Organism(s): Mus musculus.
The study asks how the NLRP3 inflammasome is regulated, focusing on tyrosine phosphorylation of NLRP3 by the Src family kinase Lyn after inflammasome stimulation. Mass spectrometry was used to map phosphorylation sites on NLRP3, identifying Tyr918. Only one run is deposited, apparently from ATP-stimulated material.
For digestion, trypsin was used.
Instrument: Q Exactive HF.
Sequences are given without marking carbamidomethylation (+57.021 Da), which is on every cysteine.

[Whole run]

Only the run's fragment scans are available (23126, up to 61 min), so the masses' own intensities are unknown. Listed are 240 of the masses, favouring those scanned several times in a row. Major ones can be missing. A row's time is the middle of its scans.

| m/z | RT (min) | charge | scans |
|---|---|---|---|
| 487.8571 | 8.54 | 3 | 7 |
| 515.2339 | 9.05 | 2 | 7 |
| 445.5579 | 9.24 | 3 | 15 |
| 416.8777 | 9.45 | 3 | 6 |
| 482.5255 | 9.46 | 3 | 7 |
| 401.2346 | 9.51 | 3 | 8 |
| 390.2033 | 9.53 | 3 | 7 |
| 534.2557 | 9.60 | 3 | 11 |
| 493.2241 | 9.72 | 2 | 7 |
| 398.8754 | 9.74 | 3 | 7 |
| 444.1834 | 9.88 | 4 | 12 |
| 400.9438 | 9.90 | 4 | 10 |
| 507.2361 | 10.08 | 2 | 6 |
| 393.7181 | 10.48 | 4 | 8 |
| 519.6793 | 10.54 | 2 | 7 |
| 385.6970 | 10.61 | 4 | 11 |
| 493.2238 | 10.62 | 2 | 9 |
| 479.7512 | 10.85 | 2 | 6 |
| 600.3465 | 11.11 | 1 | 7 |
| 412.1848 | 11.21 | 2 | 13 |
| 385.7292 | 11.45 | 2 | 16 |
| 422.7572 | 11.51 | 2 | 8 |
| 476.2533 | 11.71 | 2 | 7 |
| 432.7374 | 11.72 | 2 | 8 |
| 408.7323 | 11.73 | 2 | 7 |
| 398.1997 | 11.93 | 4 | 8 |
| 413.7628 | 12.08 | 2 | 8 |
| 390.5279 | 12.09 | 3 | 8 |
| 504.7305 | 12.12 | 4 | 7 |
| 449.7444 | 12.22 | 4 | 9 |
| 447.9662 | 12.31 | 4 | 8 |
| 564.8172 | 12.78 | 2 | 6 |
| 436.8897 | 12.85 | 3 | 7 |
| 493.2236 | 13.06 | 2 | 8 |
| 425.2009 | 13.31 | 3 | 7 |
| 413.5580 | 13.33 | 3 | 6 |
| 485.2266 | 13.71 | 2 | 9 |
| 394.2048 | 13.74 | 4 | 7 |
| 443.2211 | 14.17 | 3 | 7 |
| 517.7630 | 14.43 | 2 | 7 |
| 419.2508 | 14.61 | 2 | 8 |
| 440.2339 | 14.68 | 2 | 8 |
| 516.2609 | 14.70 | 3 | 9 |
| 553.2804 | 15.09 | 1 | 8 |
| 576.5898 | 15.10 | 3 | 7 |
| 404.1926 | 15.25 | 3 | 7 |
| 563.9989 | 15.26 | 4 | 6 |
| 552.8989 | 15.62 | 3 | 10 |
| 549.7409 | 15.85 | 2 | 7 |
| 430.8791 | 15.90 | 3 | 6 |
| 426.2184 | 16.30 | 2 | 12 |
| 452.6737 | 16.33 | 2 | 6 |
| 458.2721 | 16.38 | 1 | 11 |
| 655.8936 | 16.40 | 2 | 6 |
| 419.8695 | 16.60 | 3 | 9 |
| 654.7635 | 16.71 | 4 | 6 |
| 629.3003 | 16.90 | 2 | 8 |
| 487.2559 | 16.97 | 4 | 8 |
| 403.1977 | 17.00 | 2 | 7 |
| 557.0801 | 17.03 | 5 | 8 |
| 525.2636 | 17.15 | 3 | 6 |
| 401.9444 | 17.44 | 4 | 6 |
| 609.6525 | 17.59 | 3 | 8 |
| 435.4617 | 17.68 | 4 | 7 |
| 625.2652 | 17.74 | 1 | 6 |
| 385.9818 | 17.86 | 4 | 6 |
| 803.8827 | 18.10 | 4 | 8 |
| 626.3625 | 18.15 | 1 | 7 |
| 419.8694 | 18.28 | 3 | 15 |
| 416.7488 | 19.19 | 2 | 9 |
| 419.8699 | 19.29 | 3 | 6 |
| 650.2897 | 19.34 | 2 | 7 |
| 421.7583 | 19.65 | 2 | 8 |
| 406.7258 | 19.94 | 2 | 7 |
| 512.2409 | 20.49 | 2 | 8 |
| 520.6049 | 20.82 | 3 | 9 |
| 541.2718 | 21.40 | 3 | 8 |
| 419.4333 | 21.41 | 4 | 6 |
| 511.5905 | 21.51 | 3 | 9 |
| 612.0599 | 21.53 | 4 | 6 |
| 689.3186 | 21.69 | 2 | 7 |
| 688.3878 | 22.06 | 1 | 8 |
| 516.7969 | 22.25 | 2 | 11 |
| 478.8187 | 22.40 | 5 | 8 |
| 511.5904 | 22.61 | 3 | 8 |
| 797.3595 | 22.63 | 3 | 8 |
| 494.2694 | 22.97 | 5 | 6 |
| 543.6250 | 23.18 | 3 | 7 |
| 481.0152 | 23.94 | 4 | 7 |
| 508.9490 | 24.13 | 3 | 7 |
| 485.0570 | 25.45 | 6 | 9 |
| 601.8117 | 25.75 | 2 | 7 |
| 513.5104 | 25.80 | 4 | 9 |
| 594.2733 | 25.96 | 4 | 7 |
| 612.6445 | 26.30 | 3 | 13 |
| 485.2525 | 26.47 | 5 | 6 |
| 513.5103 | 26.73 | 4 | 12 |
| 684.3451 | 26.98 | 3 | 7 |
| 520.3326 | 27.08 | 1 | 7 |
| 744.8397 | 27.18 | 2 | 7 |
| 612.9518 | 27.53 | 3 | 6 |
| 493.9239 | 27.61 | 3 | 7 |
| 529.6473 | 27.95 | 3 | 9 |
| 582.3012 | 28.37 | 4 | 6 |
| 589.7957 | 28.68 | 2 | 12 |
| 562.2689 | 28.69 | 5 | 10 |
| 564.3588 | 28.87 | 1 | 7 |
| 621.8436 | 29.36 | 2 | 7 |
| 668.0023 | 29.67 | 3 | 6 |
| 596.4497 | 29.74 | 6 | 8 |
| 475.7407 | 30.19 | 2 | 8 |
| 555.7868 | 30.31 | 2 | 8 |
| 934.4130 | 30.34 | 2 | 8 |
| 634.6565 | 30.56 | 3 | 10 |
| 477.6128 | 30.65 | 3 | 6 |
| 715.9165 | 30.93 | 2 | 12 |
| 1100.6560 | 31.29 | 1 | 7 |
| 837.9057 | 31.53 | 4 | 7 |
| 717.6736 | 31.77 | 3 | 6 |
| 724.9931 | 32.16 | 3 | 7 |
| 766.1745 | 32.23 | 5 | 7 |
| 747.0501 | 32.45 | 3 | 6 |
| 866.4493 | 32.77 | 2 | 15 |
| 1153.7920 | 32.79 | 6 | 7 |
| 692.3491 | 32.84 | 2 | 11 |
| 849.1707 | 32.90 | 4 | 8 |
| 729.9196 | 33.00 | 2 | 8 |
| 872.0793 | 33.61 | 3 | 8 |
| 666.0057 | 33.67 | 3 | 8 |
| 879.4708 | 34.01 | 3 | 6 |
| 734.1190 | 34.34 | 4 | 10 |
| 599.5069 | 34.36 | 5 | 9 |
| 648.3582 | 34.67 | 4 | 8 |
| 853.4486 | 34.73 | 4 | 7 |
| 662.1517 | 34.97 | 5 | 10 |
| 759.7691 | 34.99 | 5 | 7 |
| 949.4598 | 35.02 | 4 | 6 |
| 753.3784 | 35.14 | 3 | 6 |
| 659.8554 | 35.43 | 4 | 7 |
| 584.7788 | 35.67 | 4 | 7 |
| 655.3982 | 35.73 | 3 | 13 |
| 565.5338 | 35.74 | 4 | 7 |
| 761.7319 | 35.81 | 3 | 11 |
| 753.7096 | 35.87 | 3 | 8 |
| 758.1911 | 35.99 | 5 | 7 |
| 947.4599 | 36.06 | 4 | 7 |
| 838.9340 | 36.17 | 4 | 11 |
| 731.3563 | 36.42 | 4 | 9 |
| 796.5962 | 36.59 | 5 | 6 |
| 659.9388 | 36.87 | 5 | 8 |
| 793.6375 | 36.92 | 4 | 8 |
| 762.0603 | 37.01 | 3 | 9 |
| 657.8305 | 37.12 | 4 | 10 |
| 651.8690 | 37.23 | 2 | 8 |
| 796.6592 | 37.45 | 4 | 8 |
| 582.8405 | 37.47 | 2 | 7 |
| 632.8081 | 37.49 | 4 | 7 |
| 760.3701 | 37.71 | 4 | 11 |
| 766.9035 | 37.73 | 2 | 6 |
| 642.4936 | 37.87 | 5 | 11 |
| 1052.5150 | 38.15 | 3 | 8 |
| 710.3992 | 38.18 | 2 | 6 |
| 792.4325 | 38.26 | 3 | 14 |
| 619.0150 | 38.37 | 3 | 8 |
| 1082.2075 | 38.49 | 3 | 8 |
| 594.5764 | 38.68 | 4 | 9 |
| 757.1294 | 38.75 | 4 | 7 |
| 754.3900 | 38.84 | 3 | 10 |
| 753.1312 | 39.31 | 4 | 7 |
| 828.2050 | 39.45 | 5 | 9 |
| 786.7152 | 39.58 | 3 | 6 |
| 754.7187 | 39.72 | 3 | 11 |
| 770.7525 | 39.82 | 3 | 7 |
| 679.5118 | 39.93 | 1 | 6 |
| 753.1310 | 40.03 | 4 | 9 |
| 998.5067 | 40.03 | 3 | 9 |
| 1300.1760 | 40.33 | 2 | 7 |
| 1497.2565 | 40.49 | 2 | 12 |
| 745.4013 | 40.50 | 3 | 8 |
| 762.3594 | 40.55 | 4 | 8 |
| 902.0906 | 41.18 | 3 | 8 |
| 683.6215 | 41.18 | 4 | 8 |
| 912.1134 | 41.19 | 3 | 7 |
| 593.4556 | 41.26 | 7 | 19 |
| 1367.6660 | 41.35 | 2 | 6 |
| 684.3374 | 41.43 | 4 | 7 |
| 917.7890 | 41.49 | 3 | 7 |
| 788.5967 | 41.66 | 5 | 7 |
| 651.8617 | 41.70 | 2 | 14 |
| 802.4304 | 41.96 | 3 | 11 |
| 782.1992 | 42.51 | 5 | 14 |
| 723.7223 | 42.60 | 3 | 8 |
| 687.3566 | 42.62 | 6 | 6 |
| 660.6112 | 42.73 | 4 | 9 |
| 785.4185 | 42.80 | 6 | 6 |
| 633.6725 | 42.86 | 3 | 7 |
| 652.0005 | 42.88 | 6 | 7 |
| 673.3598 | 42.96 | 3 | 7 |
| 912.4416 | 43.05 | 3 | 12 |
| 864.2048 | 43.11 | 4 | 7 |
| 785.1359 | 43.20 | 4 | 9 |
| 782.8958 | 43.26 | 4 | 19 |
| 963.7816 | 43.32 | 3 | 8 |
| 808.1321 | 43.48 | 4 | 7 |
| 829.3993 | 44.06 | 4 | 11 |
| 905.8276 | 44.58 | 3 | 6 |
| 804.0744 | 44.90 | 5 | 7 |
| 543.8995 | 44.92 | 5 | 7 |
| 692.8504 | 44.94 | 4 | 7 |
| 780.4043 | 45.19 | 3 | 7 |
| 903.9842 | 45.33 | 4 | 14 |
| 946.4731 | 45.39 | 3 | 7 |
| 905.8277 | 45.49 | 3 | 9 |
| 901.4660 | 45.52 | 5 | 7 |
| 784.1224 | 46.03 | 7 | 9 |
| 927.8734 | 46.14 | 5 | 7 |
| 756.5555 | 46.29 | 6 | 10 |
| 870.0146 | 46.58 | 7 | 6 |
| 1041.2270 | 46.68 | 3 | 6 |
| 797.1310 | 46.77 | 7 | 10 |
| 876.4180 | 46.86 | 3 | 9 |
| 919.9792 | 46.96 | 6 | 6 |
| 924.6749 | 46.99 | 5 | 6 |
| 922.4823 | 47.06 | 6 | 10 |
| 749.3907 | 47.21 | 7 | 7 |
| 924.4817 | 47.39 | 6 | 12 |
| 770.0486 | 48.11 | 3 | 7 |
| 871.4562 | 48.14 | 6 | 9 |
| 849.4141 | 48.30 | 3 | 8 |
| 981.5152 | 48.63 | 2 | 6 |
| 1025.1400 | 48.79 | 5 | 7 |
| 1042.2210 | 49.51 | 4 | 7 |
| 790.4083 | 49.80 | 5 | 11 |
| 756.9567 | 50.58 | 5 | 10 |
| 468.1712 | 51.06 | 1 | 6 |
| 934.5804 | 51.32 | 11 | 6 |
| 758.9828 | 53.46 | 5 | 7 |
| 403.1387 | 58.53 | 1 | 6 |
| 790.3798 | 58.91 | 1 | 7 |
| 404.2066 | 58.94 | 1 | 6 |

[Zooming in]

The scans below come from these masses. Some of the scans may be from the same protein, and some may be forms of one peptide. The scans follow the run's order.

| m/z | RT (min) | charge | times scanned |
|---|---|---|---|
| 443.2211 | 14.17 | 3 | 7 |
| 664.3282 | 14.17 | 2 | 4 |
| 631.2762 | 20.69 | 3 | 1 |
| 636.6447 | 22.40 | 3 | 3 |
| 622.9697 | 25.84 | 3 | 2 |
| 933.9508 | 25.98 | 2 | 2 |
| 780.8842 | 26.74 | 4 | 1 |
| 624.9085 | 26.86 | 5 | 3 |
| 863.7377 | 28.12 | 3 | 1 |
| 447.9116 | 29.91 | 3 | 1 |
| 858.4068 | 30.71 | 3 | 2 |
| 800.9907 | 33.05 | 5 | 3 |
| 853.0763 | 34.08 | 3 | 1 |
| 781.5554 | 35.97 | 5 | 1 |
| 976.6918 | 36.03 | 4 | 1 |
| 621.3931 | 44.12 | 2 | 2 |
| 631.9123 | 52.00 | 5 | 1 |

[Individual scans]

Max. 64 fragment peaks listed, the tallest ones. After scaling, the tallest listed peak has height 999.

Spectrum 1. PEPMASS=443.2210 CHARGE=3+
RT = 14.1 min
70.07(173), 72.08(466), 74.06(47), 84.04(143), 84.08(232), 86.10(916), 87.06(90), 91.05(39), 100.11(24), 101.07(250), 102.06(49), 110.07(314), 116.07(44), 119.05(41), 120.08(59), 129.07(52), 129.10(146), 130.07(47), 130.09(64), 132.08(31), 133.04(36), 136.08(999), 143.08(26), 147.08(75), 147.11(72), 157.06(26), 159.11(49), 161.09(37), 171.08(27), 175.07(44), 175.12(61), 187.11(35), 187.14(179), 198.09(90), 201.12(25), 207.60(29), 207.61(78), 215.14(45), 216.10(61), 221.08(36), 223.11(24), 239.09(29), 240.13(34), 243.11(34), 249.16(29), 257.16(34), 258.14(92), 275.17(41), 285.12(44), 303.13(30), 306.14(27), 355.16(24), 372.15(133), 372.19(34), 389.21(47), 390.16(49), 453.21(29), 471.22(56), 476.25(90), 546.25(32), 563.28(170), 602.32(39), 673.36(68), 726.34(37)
Peak labels: [(72.08, "imm(V)"), (74.06, "y(1)++"), (84.04, "imm(Q-NH3)"), (84.08, "imm(K-NH3)"), (86.10, "imm(L/I)"), (87.06, "imm(N)"), (101.07, "imm(Q)"), (129.10, "y(1)-H2O"), (130.09, "y(1)-NH3"), (136.08, "imm(Y)"), (147.08, "a(2)"), (147.11, "y(1)"), (157.06, "b(2)-H2O"), (159.11, "internal SV-CO"), (175.07, "b(2)"), (187.11, "internal SV"), (198.09, "internal SQ-H2O"), (216.10, "internal SQ"), (243.11, "internal NQ"), (257.16, "y(2)-H2O"), (258.14, "y(2)-NH3"), (275.17, "y(2)"), (285.12, "b(3)-H2O"), (303.13, "b(3)"), (355.16, "y(6)-NH3++"), (372.15, "b(4)-H2O"), (372.19, "y(3)-NH3"), (389.21, "y(3)"), (390.16, "b(4)"), (471.22, "b(5)-H2O"), (476.25, "y(4)"), (546.25, "y(5)-NH3"), (563.28, "y(5)"), (726.34, "y(6)")]
Assignment: SSQSVLYSSNQK
Chance of being right: 0.99
Source protein: Immunoglobulin kappa chain variable 8-27 (Igkv8-27, A0A0G2JF28)

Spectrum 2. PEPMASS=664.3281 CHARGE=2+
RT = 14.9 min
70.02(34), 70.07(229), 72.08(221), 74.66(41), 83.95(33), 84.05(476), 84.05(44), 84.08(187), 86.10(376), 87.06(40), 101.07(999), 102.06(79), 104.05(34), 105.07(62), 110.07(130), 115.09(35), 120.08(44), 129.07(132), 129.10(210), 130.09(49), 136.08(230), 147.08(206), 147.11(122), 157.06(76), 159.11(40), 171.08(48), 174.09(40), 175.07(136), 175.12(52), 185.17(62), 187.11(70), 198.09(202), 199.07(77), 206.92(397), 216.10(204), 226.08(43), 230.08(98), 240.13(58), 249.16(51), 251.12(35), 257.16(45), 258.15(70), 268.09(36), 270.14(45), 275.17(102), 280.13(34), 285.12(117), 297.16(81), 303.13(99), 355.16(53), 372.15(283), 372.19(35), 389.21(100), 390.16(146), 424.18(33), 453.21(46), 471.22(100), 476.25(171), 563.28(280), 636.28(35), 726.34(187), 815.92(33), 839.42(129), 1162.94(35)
Same neutral mass as scan 1, in a different charge state. Recurring here: scan 1's b(3), b(4), y(1), y(2), y(3), y(4), y(5) and y(6).
Peak labels: [(72.08, "imm(V)"), (84.05, "imm(Q-NH3)"), (84.08, "imm(K-NH3)"), (86.10, "imm(L/I)"), (87.06, "imm(N)"), (101.07, "imm(Q)"), (129.10, "y(1)-H2O"), (130.09, "y(1)-NH3"), (136.08, "imm(Y)"), (147.08, "a(2)"), (147.11, "y(1)"), (157.06, "b(2)-H2O"), (159.11, "internal SV-CO"), (175.07, "b(2)"), (187.11, "internal SV"), (198.09, "internal SQ-H2O"), (216.10, "internal SQ"), (257.16, "y(2)-H2O"), (258.15, "y(2)-NH3"), (275.17, "y(2)"), (285.12, "b(3)-H2O"), (303.13, "b(3)"), (355.16, "y(6)-NH3++"), (372.15, "b(4)-H2O"), (372.19, "y(3)-NH3"), (389.21, "y(3)"), (390.16, "b(4)"), (471.22, "b(5)-H2O"), (476.25, "y(4)"), (563.28, "y(5)"), (726.34, "y(6)"), (839.42, "y(7)")]
Assignment: SSQSVLYSSNQK
Chance of being right: 0.99
Source protein: Immunoglobulin kappa chain variable 8-27 (Igkv8-27, A0A0G2JF28)

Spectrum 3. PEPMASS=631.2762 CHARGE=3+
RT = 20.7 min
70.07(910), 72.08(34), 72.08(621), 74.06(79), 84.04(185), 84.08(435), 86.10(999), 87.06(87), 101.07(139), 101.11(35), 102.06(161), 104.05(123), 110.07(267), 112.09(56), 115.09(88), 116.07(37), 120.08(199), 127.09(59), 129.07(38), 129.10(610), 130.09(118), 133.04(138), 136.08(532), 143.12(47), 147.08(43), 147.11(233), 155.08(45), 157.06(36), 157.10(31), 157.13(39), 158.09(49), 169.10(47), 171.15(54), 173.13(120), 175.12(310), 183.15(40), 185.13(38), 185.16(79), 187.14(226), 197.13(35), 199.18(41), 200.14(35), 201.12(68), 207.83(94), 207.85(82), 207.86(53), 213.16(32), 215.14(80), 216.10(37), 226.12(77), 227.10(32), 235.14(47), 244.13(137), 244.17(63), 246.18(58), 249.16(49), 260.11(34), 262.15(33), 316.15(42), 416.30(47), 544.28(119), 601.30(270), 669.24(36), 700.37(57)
Peak labels: [(70.07, "imm(P)"), (72.08, "imm(V)"), (84.04, "imm(Q-NH3)"), (86.10, "imm(L/I)"), (87.06, "a(2)"), (101.07, "imm(Q)"), (110.07, "imm(H)"), (112.09, "imm(R-NH3)"), (127.09, "internal GP-CO"), (129.10, "internal VG-CO"), (133.04, "imm(C(cam))"), (136.08, "imm(Y)"), (155.08, "internal GP"), (157.10, "internal VG"), (157.13, "internal AL-CO"), (158.09, "y(1)-NH3"), (175.12, "y(1)"), (185.13, "internal AL"), (216.10, "internal QS"), (262.15, "y(2)"), (544.28, "y(5)"), (601.30, "y(6)"), (669.24, "b(7)"), (700.37, "y(7)")]
Assignment: GGCHADALCSYVGPGQSR
Chance of being right: 0.90
Source protein: Stabilin-1 (Stab1, Q8R4Y4)

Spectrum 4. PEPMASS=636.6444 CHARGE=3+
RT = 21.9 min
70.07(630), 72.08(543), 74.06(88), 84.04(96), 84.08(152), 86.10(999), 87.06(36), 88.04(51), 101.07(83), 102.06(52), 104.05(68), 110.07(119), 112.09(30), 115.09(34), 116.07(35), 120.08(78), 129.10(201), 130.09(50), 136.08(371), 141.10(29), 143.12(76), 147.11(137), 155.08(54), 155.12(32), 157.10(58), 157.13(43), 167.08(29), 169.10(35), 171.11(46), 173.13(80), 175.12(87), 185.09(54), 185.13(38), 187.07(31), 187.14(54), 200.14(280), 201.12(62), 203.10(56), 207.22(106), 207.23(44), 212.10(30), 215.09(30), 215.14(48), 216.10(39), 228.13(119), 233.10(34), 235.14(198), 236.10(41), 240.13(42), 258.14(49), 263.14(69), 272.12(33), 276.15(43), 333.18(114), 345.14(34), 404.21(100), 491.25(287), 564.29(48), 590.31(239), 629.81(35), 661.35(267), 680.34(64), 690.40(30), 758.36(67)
Peak labels: [(70.07, "imm(P)"), (72.08, "imm(V)"), (74.06, "y(1)++"), (84.04, "imm(E-H2O)"), (84.08, "imm(K-NH3)"), (86.10, "imm(L/I)"), (87.06, "imm(N)"), (101.07, "imm(Q)"), (102.06, "imm(E)"), (104.05, "imm(M)"), (129.10, "y(1)-H2O"), (130.09, "y(1)-NH3"), (143.12, "internal AV-CO"), (147.11, "y(1)"), (157.10, "internal SP-CO"), (157.13, "internal LA-CO"), (167.08, "internal SP-H2O"), (171.11, "internal AV"), (173.13, "internal SL-CO"), (185.09, "internal SP"), (185.13, "internal LA"), (187.07, "internal GE"), (200.14, "internal NI-CO"), (201.12, "internal SL"), (215.09, "internal MT-H2O"), (216.10, "internal QS"), (228.13, "internal NI"), (233.10, "internal MT"), (258.14, "y(2)-H2O"), (272.12, "internal SPS"), (276.15, "y(2)"), (333.18, "y(3)"), (345.14, "internal SAGE"), (404.21, "y(4)"), (491.25, "y(5)"), (590.31, "y(6)"), (661.35, "y(7)")]
Assignment: GNIMMTQSPSSLAVSAGEK
Chance of being right: 0.90
Source protein: Immunoglobulin kappa chain variable 8-27 (Igkv8-27, A0A0G2JF28)

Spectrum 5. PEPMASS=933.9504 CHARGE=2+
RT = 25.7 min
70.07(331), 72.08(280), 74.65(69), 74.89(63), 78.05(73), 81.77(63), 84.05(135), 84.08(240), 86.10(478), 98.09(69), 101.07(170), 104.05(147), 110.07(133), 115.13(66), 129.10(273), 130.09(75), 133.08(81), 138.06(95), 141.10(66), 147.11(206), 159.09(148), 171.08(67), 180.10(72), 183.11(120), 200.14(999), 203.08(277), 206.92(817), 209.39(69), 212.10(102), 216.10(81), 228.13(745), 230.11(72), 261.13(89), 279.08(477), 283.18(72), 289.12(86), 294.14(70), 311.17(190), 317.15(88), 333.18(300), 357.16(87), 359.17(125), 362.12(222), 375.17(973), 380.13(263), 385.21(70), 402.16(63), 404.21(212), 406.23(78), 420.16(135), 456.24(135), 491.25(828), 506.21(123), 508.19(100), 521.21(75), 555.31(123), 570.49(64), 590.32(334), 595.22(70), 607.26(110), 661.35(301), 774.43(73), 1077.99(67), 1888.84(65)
Relative to scan 4, this peptide measures about 41.03 Da lighter. The peaks in common include scan 4's y(1), y(3), y(4), y(5), y(6) and y(7).
Peak labels: [(70.07, "imm(P)"), (72.08, "imm(V)"), (84.05, "imm(E-H2O)"), (84.08, "imm(K-NH3)"), (86.10, "imm(L/I)"), (101.07, "imm(Q)"), (104.05, "imm(M)"), (129.10, "y(1)-H2O"), (130.09, "y(1)-NH3"), (147.11, "y(1)"), (200.14, "a(2)"), (212.10, "internal TQ-H2O"), (216.10, "internal QS"), (228.13, "b(2)"), (230.11, "internal TQ"), (261.13, "internal IM(+15.99)"), (279.08, "internal M(+15.99)M"), (311.17, "b(3)-CH4SO"), (317.15, "internal TQS"), (333.18, "y(3)"), (357.16, "b(3)-H2O"), (362.12, "internal M(+15.99)MT-H2O"), (375.17, "b(3)"), (380.13, "internal M(+15.99)MT"), (385.21, "internal PSSL"), (404.21, "y(4)"), (456.24, "internal PSSLA"), (491.25, "y(5)"), (506.21, "b(4)"), (508.19, "internal M(+15.99)MTQ"), (555.31, "internal PSSLAV"), (590.32, "y(6)"), (607.26, "b(5)"), (661.35, "y(7)"), (774.43, "y(8)")]
Assignment: NIM(+15.99)MTQSPSSLAVSAGEK
Chance of being right: 0.90
Other possibilities: NIMM(+15.99)TQSPSSLAVSAGEK (0.10)
Too few site-determining ions to place the modification firmly.
Source protein: Immunoglobulin kappa chain variable 8-27 (Igkv8-27, A0A0G2JF28)

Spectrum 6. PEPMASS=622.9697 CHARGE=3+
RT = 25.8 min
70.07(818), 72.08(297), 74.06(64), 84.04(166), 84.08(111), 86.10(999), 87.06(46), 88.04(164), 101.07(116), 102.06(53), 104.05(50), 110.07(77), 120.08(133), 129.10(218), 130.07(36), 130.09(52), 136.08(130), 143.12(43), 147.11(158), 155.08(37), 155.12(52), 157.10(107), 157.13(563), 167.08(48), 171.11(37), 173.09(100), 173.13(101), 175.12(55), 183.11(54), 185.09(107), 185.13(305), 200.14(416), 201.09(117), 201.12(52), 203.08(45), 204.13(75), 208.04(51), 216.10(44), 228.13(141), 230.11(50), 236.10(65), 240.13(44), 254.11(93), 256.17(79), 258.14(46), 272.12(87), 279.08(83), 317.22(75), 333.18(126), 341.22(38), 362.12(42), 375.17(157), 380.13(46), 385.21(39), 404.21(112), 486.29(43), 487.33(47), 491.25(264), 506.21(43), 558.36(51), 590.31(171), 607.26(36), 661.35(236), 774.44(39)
The same neutral mass as scan 5, in a different charge state and at about the same time. The peaks in common include scan 5's b(5), y(1), y(3), y(4), y(5), y(6), y(7) and y(8).
Peak labels: [(70.07, "imm(P)"), (72.08, "imm(V)"), (74.06, "y(1)++"), (84.04, "imm(E-H2O)"), (84.08, "imm(K-NH3)"), (86.10, "imm(L/I)"), (87.06, "a(1)"), (101.07, "imm(Q)"), (102.06, "imm(E)"), (104.05, "imm(M)"), (129.10, "y(1)-H2O"), (130.09, "y(1)-NH3"), (143.12, "internal AV-CO"), (147.11, "y(1)"), (157.10, "internal SP-CO"), (157.13, "internal LA-CO"), (167.08, "internal SP-H2O"), (171.11, "internal AV"), (173.13, "internal SL-CO"), (183.11, "internal SL-H2O"), (185.09, "internal SP"), (185.13, "internal LA"), (200.14, "a(2)"), (201.12, "internal SL"), (216.10, "internal QS"), (228.13, "b(2)"), (230.11, "internal TQ"), (254.11, "internal SPS-H2O"), (258.14, "y(2)-H2O"), (272.12, "internal SPS"), (279.08, "internal M(+15.99)M"), (333.18, "y(3)"), (362.12, "internal M(+15.99)MT-H2O"), (375.17, "b(3)"), (380.13, "internal M(+15.99)MT"), (385.21, "internal PSSL"), (404.21, "y(4)"), (491.25, "y(5)"), (506.21, "b(4)"), (590.31, "y(6)"), (607.26, "b(5)"), (661.35, "y(7)"), (774.44, "y(8)")]
Assignment: NIM(+15.99)MTQSPSSLAVSAGEK
Chance of being right: 0.95
Other possibilities: NIMM(+15.99)TQSPSSLAVSAGEK (0.05)
Too few site-determining ions to place the modification firmly.
Source protein: Immunoglobulin kappa chain variable 8-27 (Igkv8-27, A0A0G2JF28)

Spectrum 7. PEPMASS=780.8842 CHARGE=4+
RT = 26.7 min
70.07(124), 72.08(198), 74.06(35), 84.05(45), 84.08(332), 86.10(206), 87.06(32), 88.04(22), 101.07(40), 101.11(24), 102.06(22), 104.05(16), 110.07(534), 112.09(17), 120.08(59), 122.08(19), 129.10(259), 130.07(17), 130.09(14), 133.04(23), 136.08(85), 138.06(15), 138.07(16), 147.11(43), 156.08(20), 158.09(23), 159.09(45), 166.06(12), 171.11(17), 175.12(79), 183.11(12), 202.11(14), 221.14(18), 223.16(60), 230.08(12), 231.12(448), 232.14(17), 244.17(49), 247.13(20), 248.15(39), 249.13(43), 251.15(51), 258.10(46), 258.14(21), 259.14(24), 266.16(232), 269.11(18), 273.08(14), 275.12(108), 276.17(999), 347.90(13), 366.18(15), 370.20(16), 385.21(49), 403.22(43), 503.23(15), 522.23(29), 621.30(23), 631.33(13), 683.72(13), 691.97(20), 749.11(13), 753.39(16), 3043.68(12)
Peak labels: [(72.08, "imm(V)"), (74.06, "imm(T)"), (84.05, "imm(E-H2O)"), (84.08, "imm(K-NH3)"), (86.10, "imm(L/I)"), (87.06, "imm(N)"), (88.04, "imm(D)"), (101.07, "imm(Q)"), (101.11, "a(1)"), (102.06, "imm(E)"), (104.05, "imm(M)"), (110.07, "imm(H)"), (112.09, "imm(R-NH3)"), (158.09, "y(1)-NH3"), (175.12, "y(1)"), (223.16, "internal HL-CO"), (247.13, "internal HH-CO"), (248.15, "b(2)-H2O"), (249.13, "b(2)-NH3"), (251.15, "internal HL"), (259.14, "y(2)-NH3"), (266.16, "b(2)"), (275.12, "internal HH"), (276.17, "y(2)"), (366.18, "y(6)-H2O++"), (385.21, "b(3)-H2O"), (403.22, "b(3)"), (503.23, "internal HHLD"), (522.23, "y(4)"), (621.30, "y(5)"), (631.33, "b(5)")]
Assignment: KHHLDGETEEERIRADIVENQVMDTR
Chance of being right: 0.90
Source protein: Glutathione S-transferase Mu 1 (Gstm1, P10649)

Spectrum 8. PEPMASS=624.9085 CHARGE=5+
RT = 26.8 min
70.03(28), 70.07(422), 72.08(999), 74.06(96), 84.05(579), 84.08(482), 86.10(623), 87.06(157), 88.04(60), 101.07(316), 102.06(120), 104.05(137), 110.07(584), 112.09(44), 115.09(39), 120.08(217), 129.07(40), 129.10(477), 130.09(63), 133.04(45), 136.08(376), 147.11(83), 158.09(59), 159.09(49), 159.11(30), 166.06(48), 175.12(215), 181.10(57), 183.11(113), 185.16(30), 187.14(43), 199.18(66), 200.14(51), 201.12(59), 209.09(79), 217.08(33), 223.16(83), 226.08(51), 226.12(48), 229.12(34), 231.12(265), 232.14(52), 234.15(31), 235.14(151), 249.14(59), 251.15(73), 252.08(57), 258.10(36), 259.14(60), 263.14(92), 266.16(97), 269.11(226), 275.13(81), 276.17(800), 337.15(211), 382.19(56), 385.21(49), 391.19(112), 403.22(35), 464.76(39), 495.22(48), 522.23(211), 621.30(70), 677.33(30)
The same neutral mass as scan 7, in a different charge state and at about the same time. The peaks in common include that scan's b(2), b(3), y(1), y(2), y(4) and y(5).
Peak labels: [(72.08, "imm(V)"), (74.06, "imm(T)"), (84.05, "imm(E-H2O)"), (84.08, "imm(K-NH3)"), (86.10, "imm(L/I)"), (87.06, "imm(N)"), (88.04, "imm(D)"), (101.07, "imm(Q)"), (102.06, "imm(E)"), (104.05, "imm(M)"), (110.07, "imm(H)"), (112.09, "imm(R-NH3)"), (158.09, "y(1)-NH3"), (175.12, "y(1)"), (201.12, "internal LD-CO"), (217.08, "internal DT"), (223.16, "internal HL-CO"), (229.12, "internal LD"), (249.14, "b(2)-NH3"), (251.15, "internal HL"), (259.14, "y(2)-NH3"), (266.16, "b(2)"), (275.13, "internal HH"), (276.17, "y(2)"), (385.21, "b(3)-H2O"), (391.19, "y(3)"), (403.22, "b(3)"), (522.23, "y(4)"), (621.30, "y(5)")]
Assignment: KHHLDGETEEERIRADIVENQVMDTR
Chance of being right: 0.90
Source protein: Glutathione S-transferase Mu 1 (Gstm1, P10649)

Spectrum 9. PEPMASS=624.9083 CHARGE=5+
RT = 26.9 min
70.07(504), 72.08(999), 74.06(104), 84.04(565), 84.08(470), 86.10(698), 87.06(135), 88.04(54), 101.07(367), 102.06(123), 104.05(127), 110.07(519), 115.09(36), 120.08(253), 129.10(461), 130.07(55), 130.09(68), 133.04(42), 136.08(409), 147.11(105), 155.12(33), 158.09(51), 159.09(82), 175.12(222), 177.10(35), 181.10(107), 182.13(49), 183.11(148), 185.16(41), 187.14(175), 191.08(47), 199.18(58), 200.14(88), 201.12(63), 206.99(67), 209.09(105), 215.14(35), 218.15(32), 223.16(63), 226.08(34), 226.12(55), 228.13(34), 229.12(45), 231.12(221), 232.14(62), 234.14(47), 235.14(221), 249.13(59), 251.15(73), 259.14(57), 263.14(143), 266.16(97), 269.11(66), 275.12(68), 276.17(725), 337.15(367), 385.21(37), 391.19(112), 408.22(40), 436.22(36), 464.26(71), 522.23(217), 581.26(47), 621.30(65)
Same precursor as scan 8 and at about the same time. The peaks in common include scan 8's b(2), y(1), y(2), y(3), y(4) and y(5).
Peak labels: [(72.08, "imm(V)"), (74.06, "imm(T)"), (84.04, "imm(E-H2O)"), (84.08, "imm(K-NH3)"), (86.10, "imm(L/I)"), (87.06, "imm(N)"), (88.04, "imm(D)"), (101.07, "imm(Q)"), (102.06, "imm(E)"), (104.05, "imm(M)"), (110.07, "imm(H)"), (158.09, "y(1)-NH3"), (175.12, "y(1)"), (249.13, "b(2)-NH3"), (259.14, "y(2)-NH3"), (266.16, "b(2)"), (276.17, "y(2)"), (385.21, "b(3)-H2O"), (391.19, "y(3)"), (522.23, "y(4)"), (621.30, "y(5)")]
Assignment: KHHLDGETEEERIRADIVENQVMDTR
Chance of being right: 0.60
Source protein: Glutathione S-transferase Mu 1 (Gstm1, P10649), if the peptide is right

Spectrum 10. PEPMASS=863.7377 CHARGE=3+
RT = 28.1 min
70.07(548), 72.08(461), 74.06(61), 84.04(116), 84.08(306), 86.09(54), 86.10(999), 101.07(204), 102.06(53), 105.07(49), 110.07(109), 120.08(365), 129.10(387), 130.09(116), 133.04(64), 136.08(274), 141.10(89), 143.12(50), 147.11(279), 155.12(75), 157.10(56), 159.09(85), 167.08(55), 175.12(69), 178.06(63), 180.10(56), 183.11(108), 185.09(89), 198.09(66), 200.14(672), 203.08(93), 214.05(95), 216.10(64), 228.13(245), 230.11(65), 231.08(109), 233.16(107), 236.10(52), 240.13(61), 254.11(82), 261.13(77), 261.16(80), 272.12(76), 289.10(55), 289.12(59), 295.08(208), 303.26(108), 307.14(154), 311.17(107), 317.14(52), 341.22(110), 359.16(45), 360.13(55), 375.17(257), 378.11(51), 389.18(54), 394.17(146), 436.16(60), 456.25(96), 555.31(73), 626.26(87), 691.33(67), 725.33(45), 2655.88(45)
Relative to scan 6, the neutral mass is about 722.30 Da heavier. Recurring here: scan 6's b(2), b(3), y(1) and y(1)++.
Peak labels: [(70.07, "imm(P)"), (72.08, "imm(V)"), (74.06, "y(1)++"), (84.04, "imm(E-H2O)"), (84.08, "imm(K-NH3)"), (86.10, "imm(L/I)"), (101.07, "imm(Q)"), (102.06, "imm(E)"), (129.10, "y(1)-H2O"), (130.09, "y(1)-NH3"), (133.04, "imm(C(cam))"), (147.11, "y(1)"), (157.10, "internal SP-CO"), (167.08, "internal SP-H2O"), (185.09, "internal SP"), (198.09, "internal QS-H2O"), (200.14, "a(2)"), (216.10, "internal QS"), (228.13, "b(2)"), (230.11, "internal TQ"), (254.11, "internal SPS-H2O"), (261.13, "internal IM(+15.99)"), (272.12, "internal SPS"), (295.08, "internal M(+15.99)M(+15.99)"), (307.14, "y(2)"), (311.17, "b(3)-CH4SO"), (317.14, "internal TQS"), (359.16, "internal SPSS"), (375.17, "b(3)"), (394.17, "y(3)"), (456.25, "internal PSSLA"), (555.31, "internal PSSLAV"), (626.26, "y(5)"), (725.33, "y(6)")]
Assignment: NIM(+15.99)M(+15.99)TQSPSSLAVSAGEKVTMSCK
Chance of being right: 0.90
Source protein: Immunoglobulin kappa chain variable 8-27 (Igkv8-27, A0A0G2JF28)

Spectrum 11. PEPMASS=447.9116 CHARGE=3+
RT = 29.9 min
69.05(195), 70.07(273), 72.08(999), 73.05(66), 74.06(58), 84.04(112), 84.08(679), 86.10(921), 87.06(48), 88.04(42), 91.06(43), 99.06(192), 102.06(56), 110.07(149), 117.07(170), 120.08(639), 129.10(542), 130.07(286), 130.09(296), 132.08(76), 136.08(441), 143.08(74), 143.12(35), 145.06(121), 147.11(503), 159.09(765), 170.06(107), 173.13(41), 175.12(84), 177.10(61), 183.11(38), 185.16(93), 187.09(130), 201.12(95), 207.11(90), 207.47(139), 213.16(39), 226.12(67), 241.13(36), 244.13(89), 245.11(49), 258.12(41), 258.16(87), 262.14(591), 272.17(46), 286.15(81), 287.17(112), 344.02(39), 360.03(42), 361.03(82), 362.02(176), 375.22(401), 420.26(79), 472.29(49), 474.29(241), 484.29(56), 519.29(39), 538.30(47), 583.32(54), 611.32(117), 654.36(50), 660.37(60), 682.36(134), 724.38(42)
Peak labels: no assignments
Assignment: no reliable match

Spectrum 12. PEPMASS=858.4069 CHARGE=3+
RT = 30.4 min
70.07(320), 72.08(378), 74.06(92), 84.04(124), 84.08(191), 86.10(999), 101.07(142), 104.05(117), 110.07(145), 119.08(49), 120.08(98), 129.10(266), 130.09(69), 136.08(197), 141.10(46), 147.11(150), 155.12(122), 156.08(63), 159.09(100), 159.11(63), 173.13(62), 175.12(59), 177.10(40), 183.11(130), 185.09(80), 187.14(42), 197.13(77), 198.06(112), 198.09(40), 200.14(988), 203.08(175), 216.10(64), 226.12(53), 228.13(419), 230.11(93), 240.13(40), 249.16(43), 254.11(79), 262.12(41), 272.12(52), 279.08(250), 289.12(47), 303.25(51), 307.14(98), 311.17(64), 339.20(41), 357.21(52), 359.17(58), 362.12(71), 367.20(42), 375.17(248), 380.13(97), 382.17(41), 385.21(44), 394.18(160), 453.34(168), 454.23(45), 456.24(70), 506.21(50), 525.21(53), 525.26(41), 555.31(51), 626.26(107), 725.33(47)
Relative to scan 10, this peptide measures about 15.99 Da lighter. The peaks in common include scan 10's b(2), b(3), y(1), y(1)++, y(2), y(3), y(5) and y(6).
Peak labels: [(70.07, "imm(P)"), (72.08, "imm(V)"), (74.06, "y(1)++"), (84.04, "imm(E-H2O)"), (84.08, "imm(K-NH3)"), (86.10, "imm(L/I)"), (101.07, "imm(Q)"), (104.05, "imm(M)"), (129.10, "y(1)-H2O"), (130.09, "y(1)-NH3"), (147.11, "y(1)"), (185.09, "internal SP"), (198.09, "internal QS-H2O"), (200.14, "a(2)"), (216.10, "internal QS"), (228.13, "b(2)"), (230.11, "internal TQ"), (254.11, "internal SPS-H2O"), (272.12, "internal SPS"), (279.08, "internal M(+15.99)M"), (307.14, "y(2)"), (311.17, "b(3)-CH4SO"), (339.20, "internal EKV-H2O"), (357.21, "internal EKV"), (362.12, "internal M(+15.99)MT-H2O"), (375.17, "b(3)"), (380.13, "internal M(+15.99)MT"), (385.21, "internal PSSL"), (394.18, "y(3)"), (456.24, "internal PSSLA"), (506.21, "b(4)"), (525.21, "y(4)"), (555.31, "internal PSSLAV"), (626.26, "y(5)"), (725.33, "y(6)")]
Assignment: NIM(+15.99)MTQSPSSLAVSAGEKVTMSCK
Chance of being right: 0.50
Other possibilities: NIMM(+15.99)TQSPSSLAVSAGEKVTMSCK (0.35)
Too few site-determining ions to place the modification firmly.
Source protein: Immunoglobulin kappa chain variable 8-27 (Igkv8-27, A0A0G2JF28)

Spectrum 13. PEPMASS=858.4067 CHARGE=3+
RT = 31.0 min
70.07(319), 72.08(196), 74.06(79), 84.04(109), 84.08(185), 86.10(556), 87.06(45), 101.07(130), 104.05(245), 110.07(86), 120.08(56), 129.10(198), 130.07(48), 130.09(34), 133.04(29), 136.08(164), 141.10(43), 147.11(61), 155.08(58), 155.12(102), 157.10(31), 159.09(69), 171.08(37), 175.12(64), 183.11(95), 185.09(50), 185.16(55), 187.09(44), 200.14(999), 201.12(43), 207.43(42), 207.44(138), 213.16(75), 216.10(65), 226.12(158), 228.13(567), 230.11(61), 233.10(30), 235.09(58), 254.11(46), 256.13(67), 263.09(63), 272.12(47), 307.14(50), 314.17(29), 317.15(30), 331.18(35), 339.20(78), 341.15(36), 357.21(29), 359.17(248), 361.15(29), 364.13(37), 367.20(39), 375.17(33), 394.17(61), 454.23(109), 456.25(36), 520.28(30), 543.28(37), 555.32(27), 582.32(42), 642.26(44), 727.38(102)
Against scan 10, this peptide measures about 15.99 Da lighter. Recurring here: scan 10's b(2), y(1), y(1)++, y(2) and y(3). Shifted by that mass: scan 10's b(3) to 359.17.
Peak labels: [(70.07, "imm(P)"), (72.08, "imm(V)"), (74.06, "y(1)++"), (84.04, "imm(E-H2O)"), (84.08, "imm(K-NH3)"), (86.10, "imm(L/I)"), (87.06, "a(1)"), (101.07, "imm(Q)"), (104.05, "imm(M)"), (129.10, "y(1)-H2O"), (130.09, "y(1)-NH3"), (133.04, "imm(C(cam))"), (147.11, "y(1)"), (157.10, "internal SP-CO"), (183.11, "internal SL-H2O"), (185.09, "internal SP"), (200.14, "a(2)"), (201.12, "internal SL"), (216.10, "internal QS"), (228.13, "b(2)"), (230.11, "internal TQ"), (233.10, "internal MT"), (235.09, "internal MM-CO"), (254.11, "internal SPS-H2O"), (263.09, "internal MM"), (272.12, "internal SPS"), (307.14, "y(2)"), (317.15, "internal TQS"), (331.18, "a(3)"), (339.20, "internal EKV-H2O"), (357.21, "internal EKV"), (359.17, "b(3)"), (361.15, "internal MTQ"), (364.13, "internal MMT"), (394.17, "y(3)"), (456.25, "internal PSSLA"), (555.32, "internal PSSLAV"), (642.26, "y(5)")]
Assignment: NIMMTQSPSSLAVSAGEKVTM(+15.99)SCK
Chance of being right: 0.85
Source protein: Immunoglobulin kappa chain variable 8-27 (Igkv8-27, A0A0G2JF28)

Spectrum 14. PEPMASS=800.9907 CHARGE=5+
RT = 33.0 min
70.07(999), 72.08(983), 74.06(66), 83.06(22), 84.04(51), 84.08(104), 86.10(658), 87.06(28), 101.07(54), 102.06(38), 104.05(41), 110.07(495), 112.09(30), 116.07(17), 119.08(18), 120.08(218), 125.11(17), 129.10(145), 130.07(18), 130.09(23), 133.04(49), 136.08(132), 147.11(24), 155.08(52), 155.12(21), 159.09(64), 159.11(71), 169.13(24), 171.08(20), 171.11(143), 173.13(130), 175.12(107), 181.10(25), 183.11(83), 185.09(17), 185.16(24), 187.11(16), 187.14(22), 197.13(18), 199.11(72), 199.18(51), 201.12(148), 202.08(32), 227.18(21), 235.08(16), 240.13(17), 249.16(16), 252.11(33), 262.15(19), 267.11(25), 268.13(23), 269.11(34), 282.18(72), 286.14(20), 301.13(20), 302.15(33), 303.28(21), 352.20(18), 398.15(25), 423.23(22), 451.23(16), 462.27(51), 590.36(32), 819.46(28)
Peak labels: [(70.07, "imm(P)"), (72.08, "imm(V)"), (74.06, "imm(T)"), (84.04, "imm(E-H2O)"), (84.08, "imm(K-NH3)"), (86.10, "imm(L/I)"), (87.06, "imm(N)"), (101.07, "imm(Q)"), (102.06, "imm(E)"), (104.05, "imm(M)"), (110.07, "imm(H)"), (112.09, "imm(R-NH3)"), (120.08, "imm(F)"), (133.04, "imm(C(cam))"), (136.08, "imm(Y)"), (159.09, "imm(W)"), (159.11, "internal SV-CO"), (169.13, "internal VP-CO"), (171.11, "internal PT-CO"), (173.13, "a(2)"), (175.12, "y(1)"), (181.10, "internal PT-H2O"), (183.11, "b(2)-H2O"), (187.11, "internal SV"), (197.13, "internal VP"), (199.11, "internal PT"), (201.12, "b(2)"), (252.11, "internal HN"), (262.15, "y(2)"), (267.11, "internal HE"), (268.13, "internal PTS-H2O"), (269.11, "internal MH"), (282.18, "b(3)-H2O"), (286.14, "internal PTS"), (301.13, "internal HY"), (398.15, "internal MHE"), (451.23, "internal HEAL"), (462.27, "y(4)"), (590.36, "y(5)"), (819.46, "y(7)")]
Assignment: LSVPTSEWQRGDVFTCSVMHEALHNHYTQKSISR
Chance of being right: 0.60

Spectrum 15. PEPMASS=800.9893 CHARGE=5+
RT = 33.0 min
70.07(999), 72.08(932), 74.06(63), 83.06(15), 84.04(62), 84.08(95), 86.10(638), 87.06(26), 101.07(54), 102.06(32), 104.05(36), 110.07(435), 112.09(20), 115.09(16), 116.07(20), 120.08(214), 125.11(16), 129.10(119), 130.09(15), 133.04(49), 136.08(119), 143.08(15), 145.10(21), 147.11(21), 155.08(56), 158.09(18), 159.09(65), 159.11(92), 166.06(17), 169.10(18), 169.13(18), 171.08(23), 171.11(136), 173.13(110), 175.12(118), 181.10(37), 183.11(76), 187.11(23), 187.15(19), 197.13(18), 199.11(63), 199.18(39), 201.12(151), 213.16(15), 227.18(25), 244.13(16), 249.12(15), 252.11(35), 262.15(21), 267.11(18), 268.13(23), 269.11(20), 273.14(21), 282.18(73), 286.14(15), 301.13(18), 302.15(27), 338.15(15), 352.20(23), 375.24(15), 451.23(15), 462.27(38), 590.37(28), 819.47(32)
Peak labels: [(70.07, "imm(P)"), (72.08, "imm(V)"), (74.06, "imm(T)"), (84.04, "imm(E-H2O)"), (84.08, "imm(K-NH3)"), (86.10, "imm(L/I)"), (87.06, "imm(N)"), (101.07, "imm(Q)"), (102.06, "imm(E)"), (104.05, "imm(M)"), (110.07, "imm(H)"), (112.09, "imm(R-NH3)"), (120.08, "imm(F)"), (133.04, "imm(C(cam))"), (136.08, "imm(Y)"), (158.09, "y(1)-NH3"), (159.09, "imm(W)"), (159.11, "internal SV-CO"), (169.10, "internal SV-H2O"), (169.13, "internal VP-CO"), (171.11, "internal PT-CO"), (173.13, "a(2)"), (175.12, "y(1)"), (181.10, "internal PT-H2O"), (183.11, "b(2)-H2O"), (187.11, "internal SV"), (197.13, "internal VP"), (199.11, "internal PT"), (201.12, "b(2)"), (249.12, "internal FT"), (252.11, "internal HN"), (262.15, "y(2)"), (267.11, "internal HE"), (268.13, "internal PTS-H2O"), (269.11, "internal MH"), (273.14, "internal HY-CO"), (282.18, "b(3)-H2O"), (286.14, "internal PTS"), (301.13, "internal HY"), (338.15, "internal HEA"), (375.24, "y(3)"), (451.23, "internal HEAL"), (462.27, "y(4)"), (590.37, "y(5)"), (819.47, "y(7)")]
Assignment: LSVPTSEWQRGDVFTCSVMHEALHNHYTQKSISR
Chance of being right: 0.60

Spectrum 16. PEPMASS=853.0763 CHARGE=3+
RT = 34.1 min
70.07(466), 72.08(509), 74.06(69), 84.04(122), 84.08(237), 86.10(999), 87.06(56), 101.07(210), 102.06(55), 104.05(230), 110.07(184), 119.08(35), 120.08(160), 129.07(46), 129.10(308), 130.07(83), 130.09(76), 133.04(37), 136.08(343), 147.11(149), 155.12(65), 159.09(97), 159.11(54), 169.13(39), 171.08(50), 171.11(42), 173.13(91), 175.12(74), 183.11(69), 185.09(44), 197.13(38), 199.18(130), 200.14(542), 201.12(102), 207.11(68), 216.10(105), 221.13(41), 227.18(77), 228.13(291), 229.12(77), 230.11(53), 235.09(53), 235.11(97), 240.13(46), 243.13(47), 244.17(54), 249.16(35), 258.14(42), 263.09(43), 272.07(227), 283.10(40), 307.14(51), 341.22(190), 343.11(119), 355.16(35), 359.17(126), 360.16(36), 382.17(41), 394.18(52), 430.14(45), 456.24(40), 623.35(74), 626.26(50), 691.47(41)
Against scan 13, this peptide measures about 15.99 Da lighter. Shared peaks include scan 13's b(2), b(3), y(1), y(1)++, y(2) and y(3). Shifted by that mass: that scan's y(5) to 626.26.
Peak labels: [(70.07, "imm(P)"), (72.08, "imm(V)"), (74.06, "y(1)++"), (84.04, "imm(E-H2O)"), (84.08, "imm(K-NH3)"), (86.10, "imm(L/I)"), (87.06, "a(1)"), (101.07, "imm(Q)"), (102.06, "imm(E)"), (104.05, "imm(M)"), (129.07, "internal AG"), (129.10, "y(1)-H2O"), (130.09, "y(1)-NH3"), (133.04, "imm(C(cam))"), (147.11, "y(1)"), (171.11, "internal AV"), (173.13, "internal SL-CO"), (183.11, "internal SL-H2O"), (185.09, "internal SP"), (200.14, "a(2)"), (201.12, "internal SL"), (216.10, "internal QS"), (228.13, "b(2)"), (230.11, "internal TQ"), (235.09, "internal MM-CO"), (240.13, "internal EK-H2O"), (258.14, "internal EK"), (263.09, "internal MM"), (307.14, "y(2)"), (359.17, "b(3)"), (394.18, "y(3)"), (456.24, "internal PSSLA"), (626.26, "y(5)")]
Assignment: NIMMTQSPSSLAVSAGEKVTMSCK
Chance of being right: 0.90
Source protein: Immunoglobulin kappa chain variable 8-27 (Igkv8-27, A0A0G2JF28)

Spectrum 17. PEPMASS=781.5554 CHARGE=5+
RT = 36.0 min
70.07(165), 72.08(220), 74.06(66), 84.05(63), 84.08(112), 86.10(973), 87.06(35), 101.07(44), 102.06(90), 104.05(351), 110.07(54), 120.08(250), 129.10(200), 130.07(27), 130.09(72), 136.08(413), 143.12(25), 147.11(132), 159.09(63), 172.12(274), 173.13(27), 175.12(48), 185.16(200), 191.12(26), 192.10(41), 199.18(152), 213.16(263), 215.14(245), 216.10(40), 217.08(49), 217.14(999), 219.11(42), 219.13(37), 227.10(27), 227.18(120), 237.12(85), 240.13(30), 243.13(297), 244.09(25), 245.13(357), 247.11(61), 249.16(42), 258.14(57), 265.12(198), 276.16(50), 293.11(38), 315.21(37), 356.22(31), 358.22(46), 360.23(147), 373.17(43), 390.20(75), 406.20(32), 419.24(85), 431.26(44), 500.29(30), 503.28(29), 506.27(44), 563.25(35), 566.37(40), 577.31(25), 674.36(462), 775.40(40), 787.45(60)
Peak labels: [(70.07, "imm(P)"), (74.06, "y(1)++"), (84.05, "imm(E-H2O)"), (84.08, "imm(K-NH3)"), (86.10, "imm(L/I)"), (87.06, "imm(N)"), (101.07, "imm(Q)"), (102.06, "imm(E)"), (104.05, "imm(M)"), (120.08, "imm(F)"), (129.10, "y(1)-H2O"), (130.09, "y(1)-NH3"), (136.08, "imm(Y)"), (147.11, "y(1)"), (159.09, "imm(W)"), (199.18, "internal LL-CO"), (215.14, "internal LE-CO"), (216.10, "internal SQ"), (217.08, "internal TD"), (217.14, "a(2)"), (227.18, "internal LL"), (237.12, "internal YT-CO"), (243.13, "internal LE"), (244.09, "internal NE"), (245.13, "b(2)"), (247.11, "internal YT-H2O"), (258.14, "y(2)-H2O"), (265.12, "internal YT"), (276.16, "y(2)"), (293.11, "internal EY"), (356.22, "internal LLE"), (358.22, "b(3)"), (373.17, "y(3)-NH3"), (390.20, "y(3)"), (406.20, "internal LEY"), (503.28, "y(4)"), (577.31, "internal EKRY")]
Assignment: MLLEYTDSSYDEKRYTMGDAPDFDRSQWLNEK
Chance of being right: 0.60
Source protein: Glutathione S-transferase Mu 1 (Gstm1, P10649), if the peptide is right

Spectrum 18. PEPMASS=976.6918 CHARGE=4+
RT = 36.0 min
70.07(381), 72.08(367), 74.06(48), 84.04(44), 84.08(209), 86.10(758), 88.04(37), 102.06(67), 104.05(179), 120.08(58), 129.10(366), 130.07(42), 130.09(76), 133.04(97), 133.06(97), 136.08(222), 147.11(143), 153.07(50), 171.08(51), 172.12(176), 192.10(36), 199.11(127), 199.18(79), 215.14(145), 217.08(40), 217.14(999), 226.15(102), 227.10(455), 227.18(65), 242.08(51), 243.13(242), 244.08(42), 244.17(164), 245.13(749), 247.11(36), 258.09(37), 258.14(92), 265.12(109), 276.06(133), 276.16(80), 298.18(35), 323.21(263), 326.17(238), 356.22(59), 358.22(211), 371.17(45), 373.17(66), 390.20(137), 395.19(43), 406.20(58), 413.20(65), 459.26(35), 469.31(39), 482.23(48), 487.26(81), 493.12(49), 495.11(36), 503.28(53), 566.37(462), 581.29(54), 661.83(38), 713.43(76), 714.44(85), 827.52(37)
Peak labels: [(70.07, "imm(P)"), (74.06, "y(1)++"), (84.04, "imm(E-H2O)"), (84.08, "imm(K-NH3)"), (86.10, "imm(L/I)"), (88.04, "imm(D)"), (102.06, "imm(E)"), (104.05, "imm(M)"), (120.08, "imm(F)"), (129.10, "y(1)-H2O"), (130.09, "y(1)-NH3"), (136.08, "imm(Y)"), (147.11, "y(1)"), (199.18, "internal LL-CO"), (215.14, "internal LE-CO"), (217.08, "internal TD"), (217.14, "a(2)"), (227.18, "internal LL"), (243.13, "internal LE"), (245.13, "b(2)"), (247.11, "internal YT-H2O"), (258.14, "y(2)-H2O"), (265.12, "internal YT"), (276.16, "y(2)"), (356.22, "internal LLE"), (358.22, "b(3)"), (373.17, "y(3)-NH3"), (390.20, "y(3)"), (406.20, "internal LEY"), (459.26, "a(4)"), (487.26, "b(4)"), (503.28, "y(4)"), (661.83, "y(10)++")]
Assignment: MLLEYTDSSYDEKRYTMGDAPDFDRSQWLNEK
Chance of being right: 0.90
Source protein: Glutathione S-transferase Mu 1 (Gstm1, P10649)

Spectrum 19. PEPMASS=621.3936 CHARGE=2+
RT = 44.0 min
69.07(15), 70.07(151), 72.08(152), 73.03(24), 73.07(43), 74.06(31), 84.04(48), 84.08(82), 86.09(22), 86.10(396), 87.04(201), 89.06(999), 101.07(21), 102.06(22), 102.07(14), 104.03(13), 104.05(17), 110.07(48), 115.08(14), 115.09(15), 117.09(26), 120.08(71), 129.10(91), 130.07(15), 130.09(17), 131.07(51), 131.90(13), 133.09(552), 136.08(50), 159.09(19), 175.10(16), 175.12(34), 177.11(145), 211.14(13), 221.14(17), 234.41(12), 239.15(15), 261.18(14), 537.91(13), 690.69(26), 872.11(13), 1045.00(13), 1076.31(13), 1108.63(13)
Peak labels: no assignments
Assignment: unidentified

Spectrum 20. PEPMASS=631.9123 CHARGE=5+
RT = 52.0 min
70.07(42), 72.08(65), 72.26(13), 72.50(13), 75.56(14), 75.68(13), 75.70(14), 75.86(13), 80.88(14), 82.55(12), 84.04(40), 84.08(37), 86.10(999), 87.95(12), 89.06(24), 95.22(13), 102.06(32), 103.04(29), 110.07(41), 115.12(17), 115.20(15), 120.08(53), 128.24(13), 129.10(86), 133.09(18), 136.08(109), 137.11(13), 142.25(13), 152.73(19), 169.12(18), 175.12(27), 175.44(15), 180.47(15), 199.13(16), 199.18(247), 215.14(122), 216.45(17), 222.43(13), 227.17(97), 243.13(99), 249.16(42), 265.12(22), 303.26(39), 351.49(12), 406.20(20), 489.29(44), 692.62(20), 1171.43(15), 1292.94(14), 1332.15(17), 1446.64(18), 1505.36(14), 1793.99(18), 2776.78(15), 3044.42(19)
Peak labels: no assignments
Assignment: no confident match

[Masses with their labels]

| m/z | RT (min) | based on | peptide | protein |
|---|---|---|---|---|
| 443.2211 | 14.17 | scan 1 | SSQSVLYSSNQK | Igkv8-27 |
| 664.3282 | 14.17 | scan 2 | SSQSVLYSSNQK | Igkv8-27 |
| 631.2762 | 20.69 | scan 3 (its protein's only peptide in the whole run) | GGCHADALCSYVGPGQSR | Stab1 (rests on one peptide) |
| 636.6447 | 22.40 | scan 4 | GNIMMTQSPSSLAVSAGEK | Igkv8-27 |
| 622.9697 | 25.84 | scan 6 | NIM(+15.99)MTQSPSSLAVSAGEK (site uncertain) | Igkv8-27 |
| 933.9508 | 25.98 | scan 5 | NIM(+15.99)MTQSPSSLAVSAGEK (site uncertain) | Igkv8-27 |
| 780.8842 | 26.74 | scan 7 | KHHLDGETEEERIRADIVENQVMDTR | Gstm1 |
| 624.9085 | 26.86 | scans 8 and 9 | KHHLDGETEEERIRADIVENQVMDTR | Gstm1 |
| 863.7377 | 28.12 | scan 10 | NIM(+15.99)M(+15.99)TQSPSSLAVSAGEKVTMSCK | Igkv8-27 |
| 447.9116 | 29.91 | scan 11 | no label | - |
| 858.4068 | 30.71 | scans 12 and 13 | NIMMTQSPSSLAVSAGEKVTM(+15.99)SCK | Igkv8-27 |
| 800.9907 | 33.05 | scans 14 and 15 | LSVPTSEWQRGDVFTCSVMHEALHNHYTQKSISR (uncertain) | - |
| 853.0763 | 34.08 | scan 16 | NIMMTQSPSSLAVSAGEKVTMSCK | Igkv8-27 |
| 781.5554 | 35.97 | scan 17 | MLLEYTDSSYDEKRYTMGDAPDFDRSQWLNEK (uncertain) | Gstm1, if the peptide is right |
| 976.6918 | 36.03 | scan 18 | MLLEYTDSSYDEKRYTMGDAPDFDRSQWLNEK | Gstm1 |
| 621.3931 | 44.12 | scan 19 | no label | - |
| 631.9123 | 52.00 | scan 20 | no label | - |

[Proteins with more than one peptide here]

- Scans 1, 2, 4, 5, 6, 10, 12, 13 and 16: 4 peptides of Immunoglobulin kappa chain variable 8-27 (Igkv8-27, A0A0G2JF28). These scans cover residues 20-56 of its 120 residues.
- Scans 7, 8 and 18: 2 peptides of Glutathione S-transferase Mu 1 (Gstm1, P10649). These scans cover residues 19-50 and 83-108 of its 218 residues. Scans 9 and 17 may belong here too.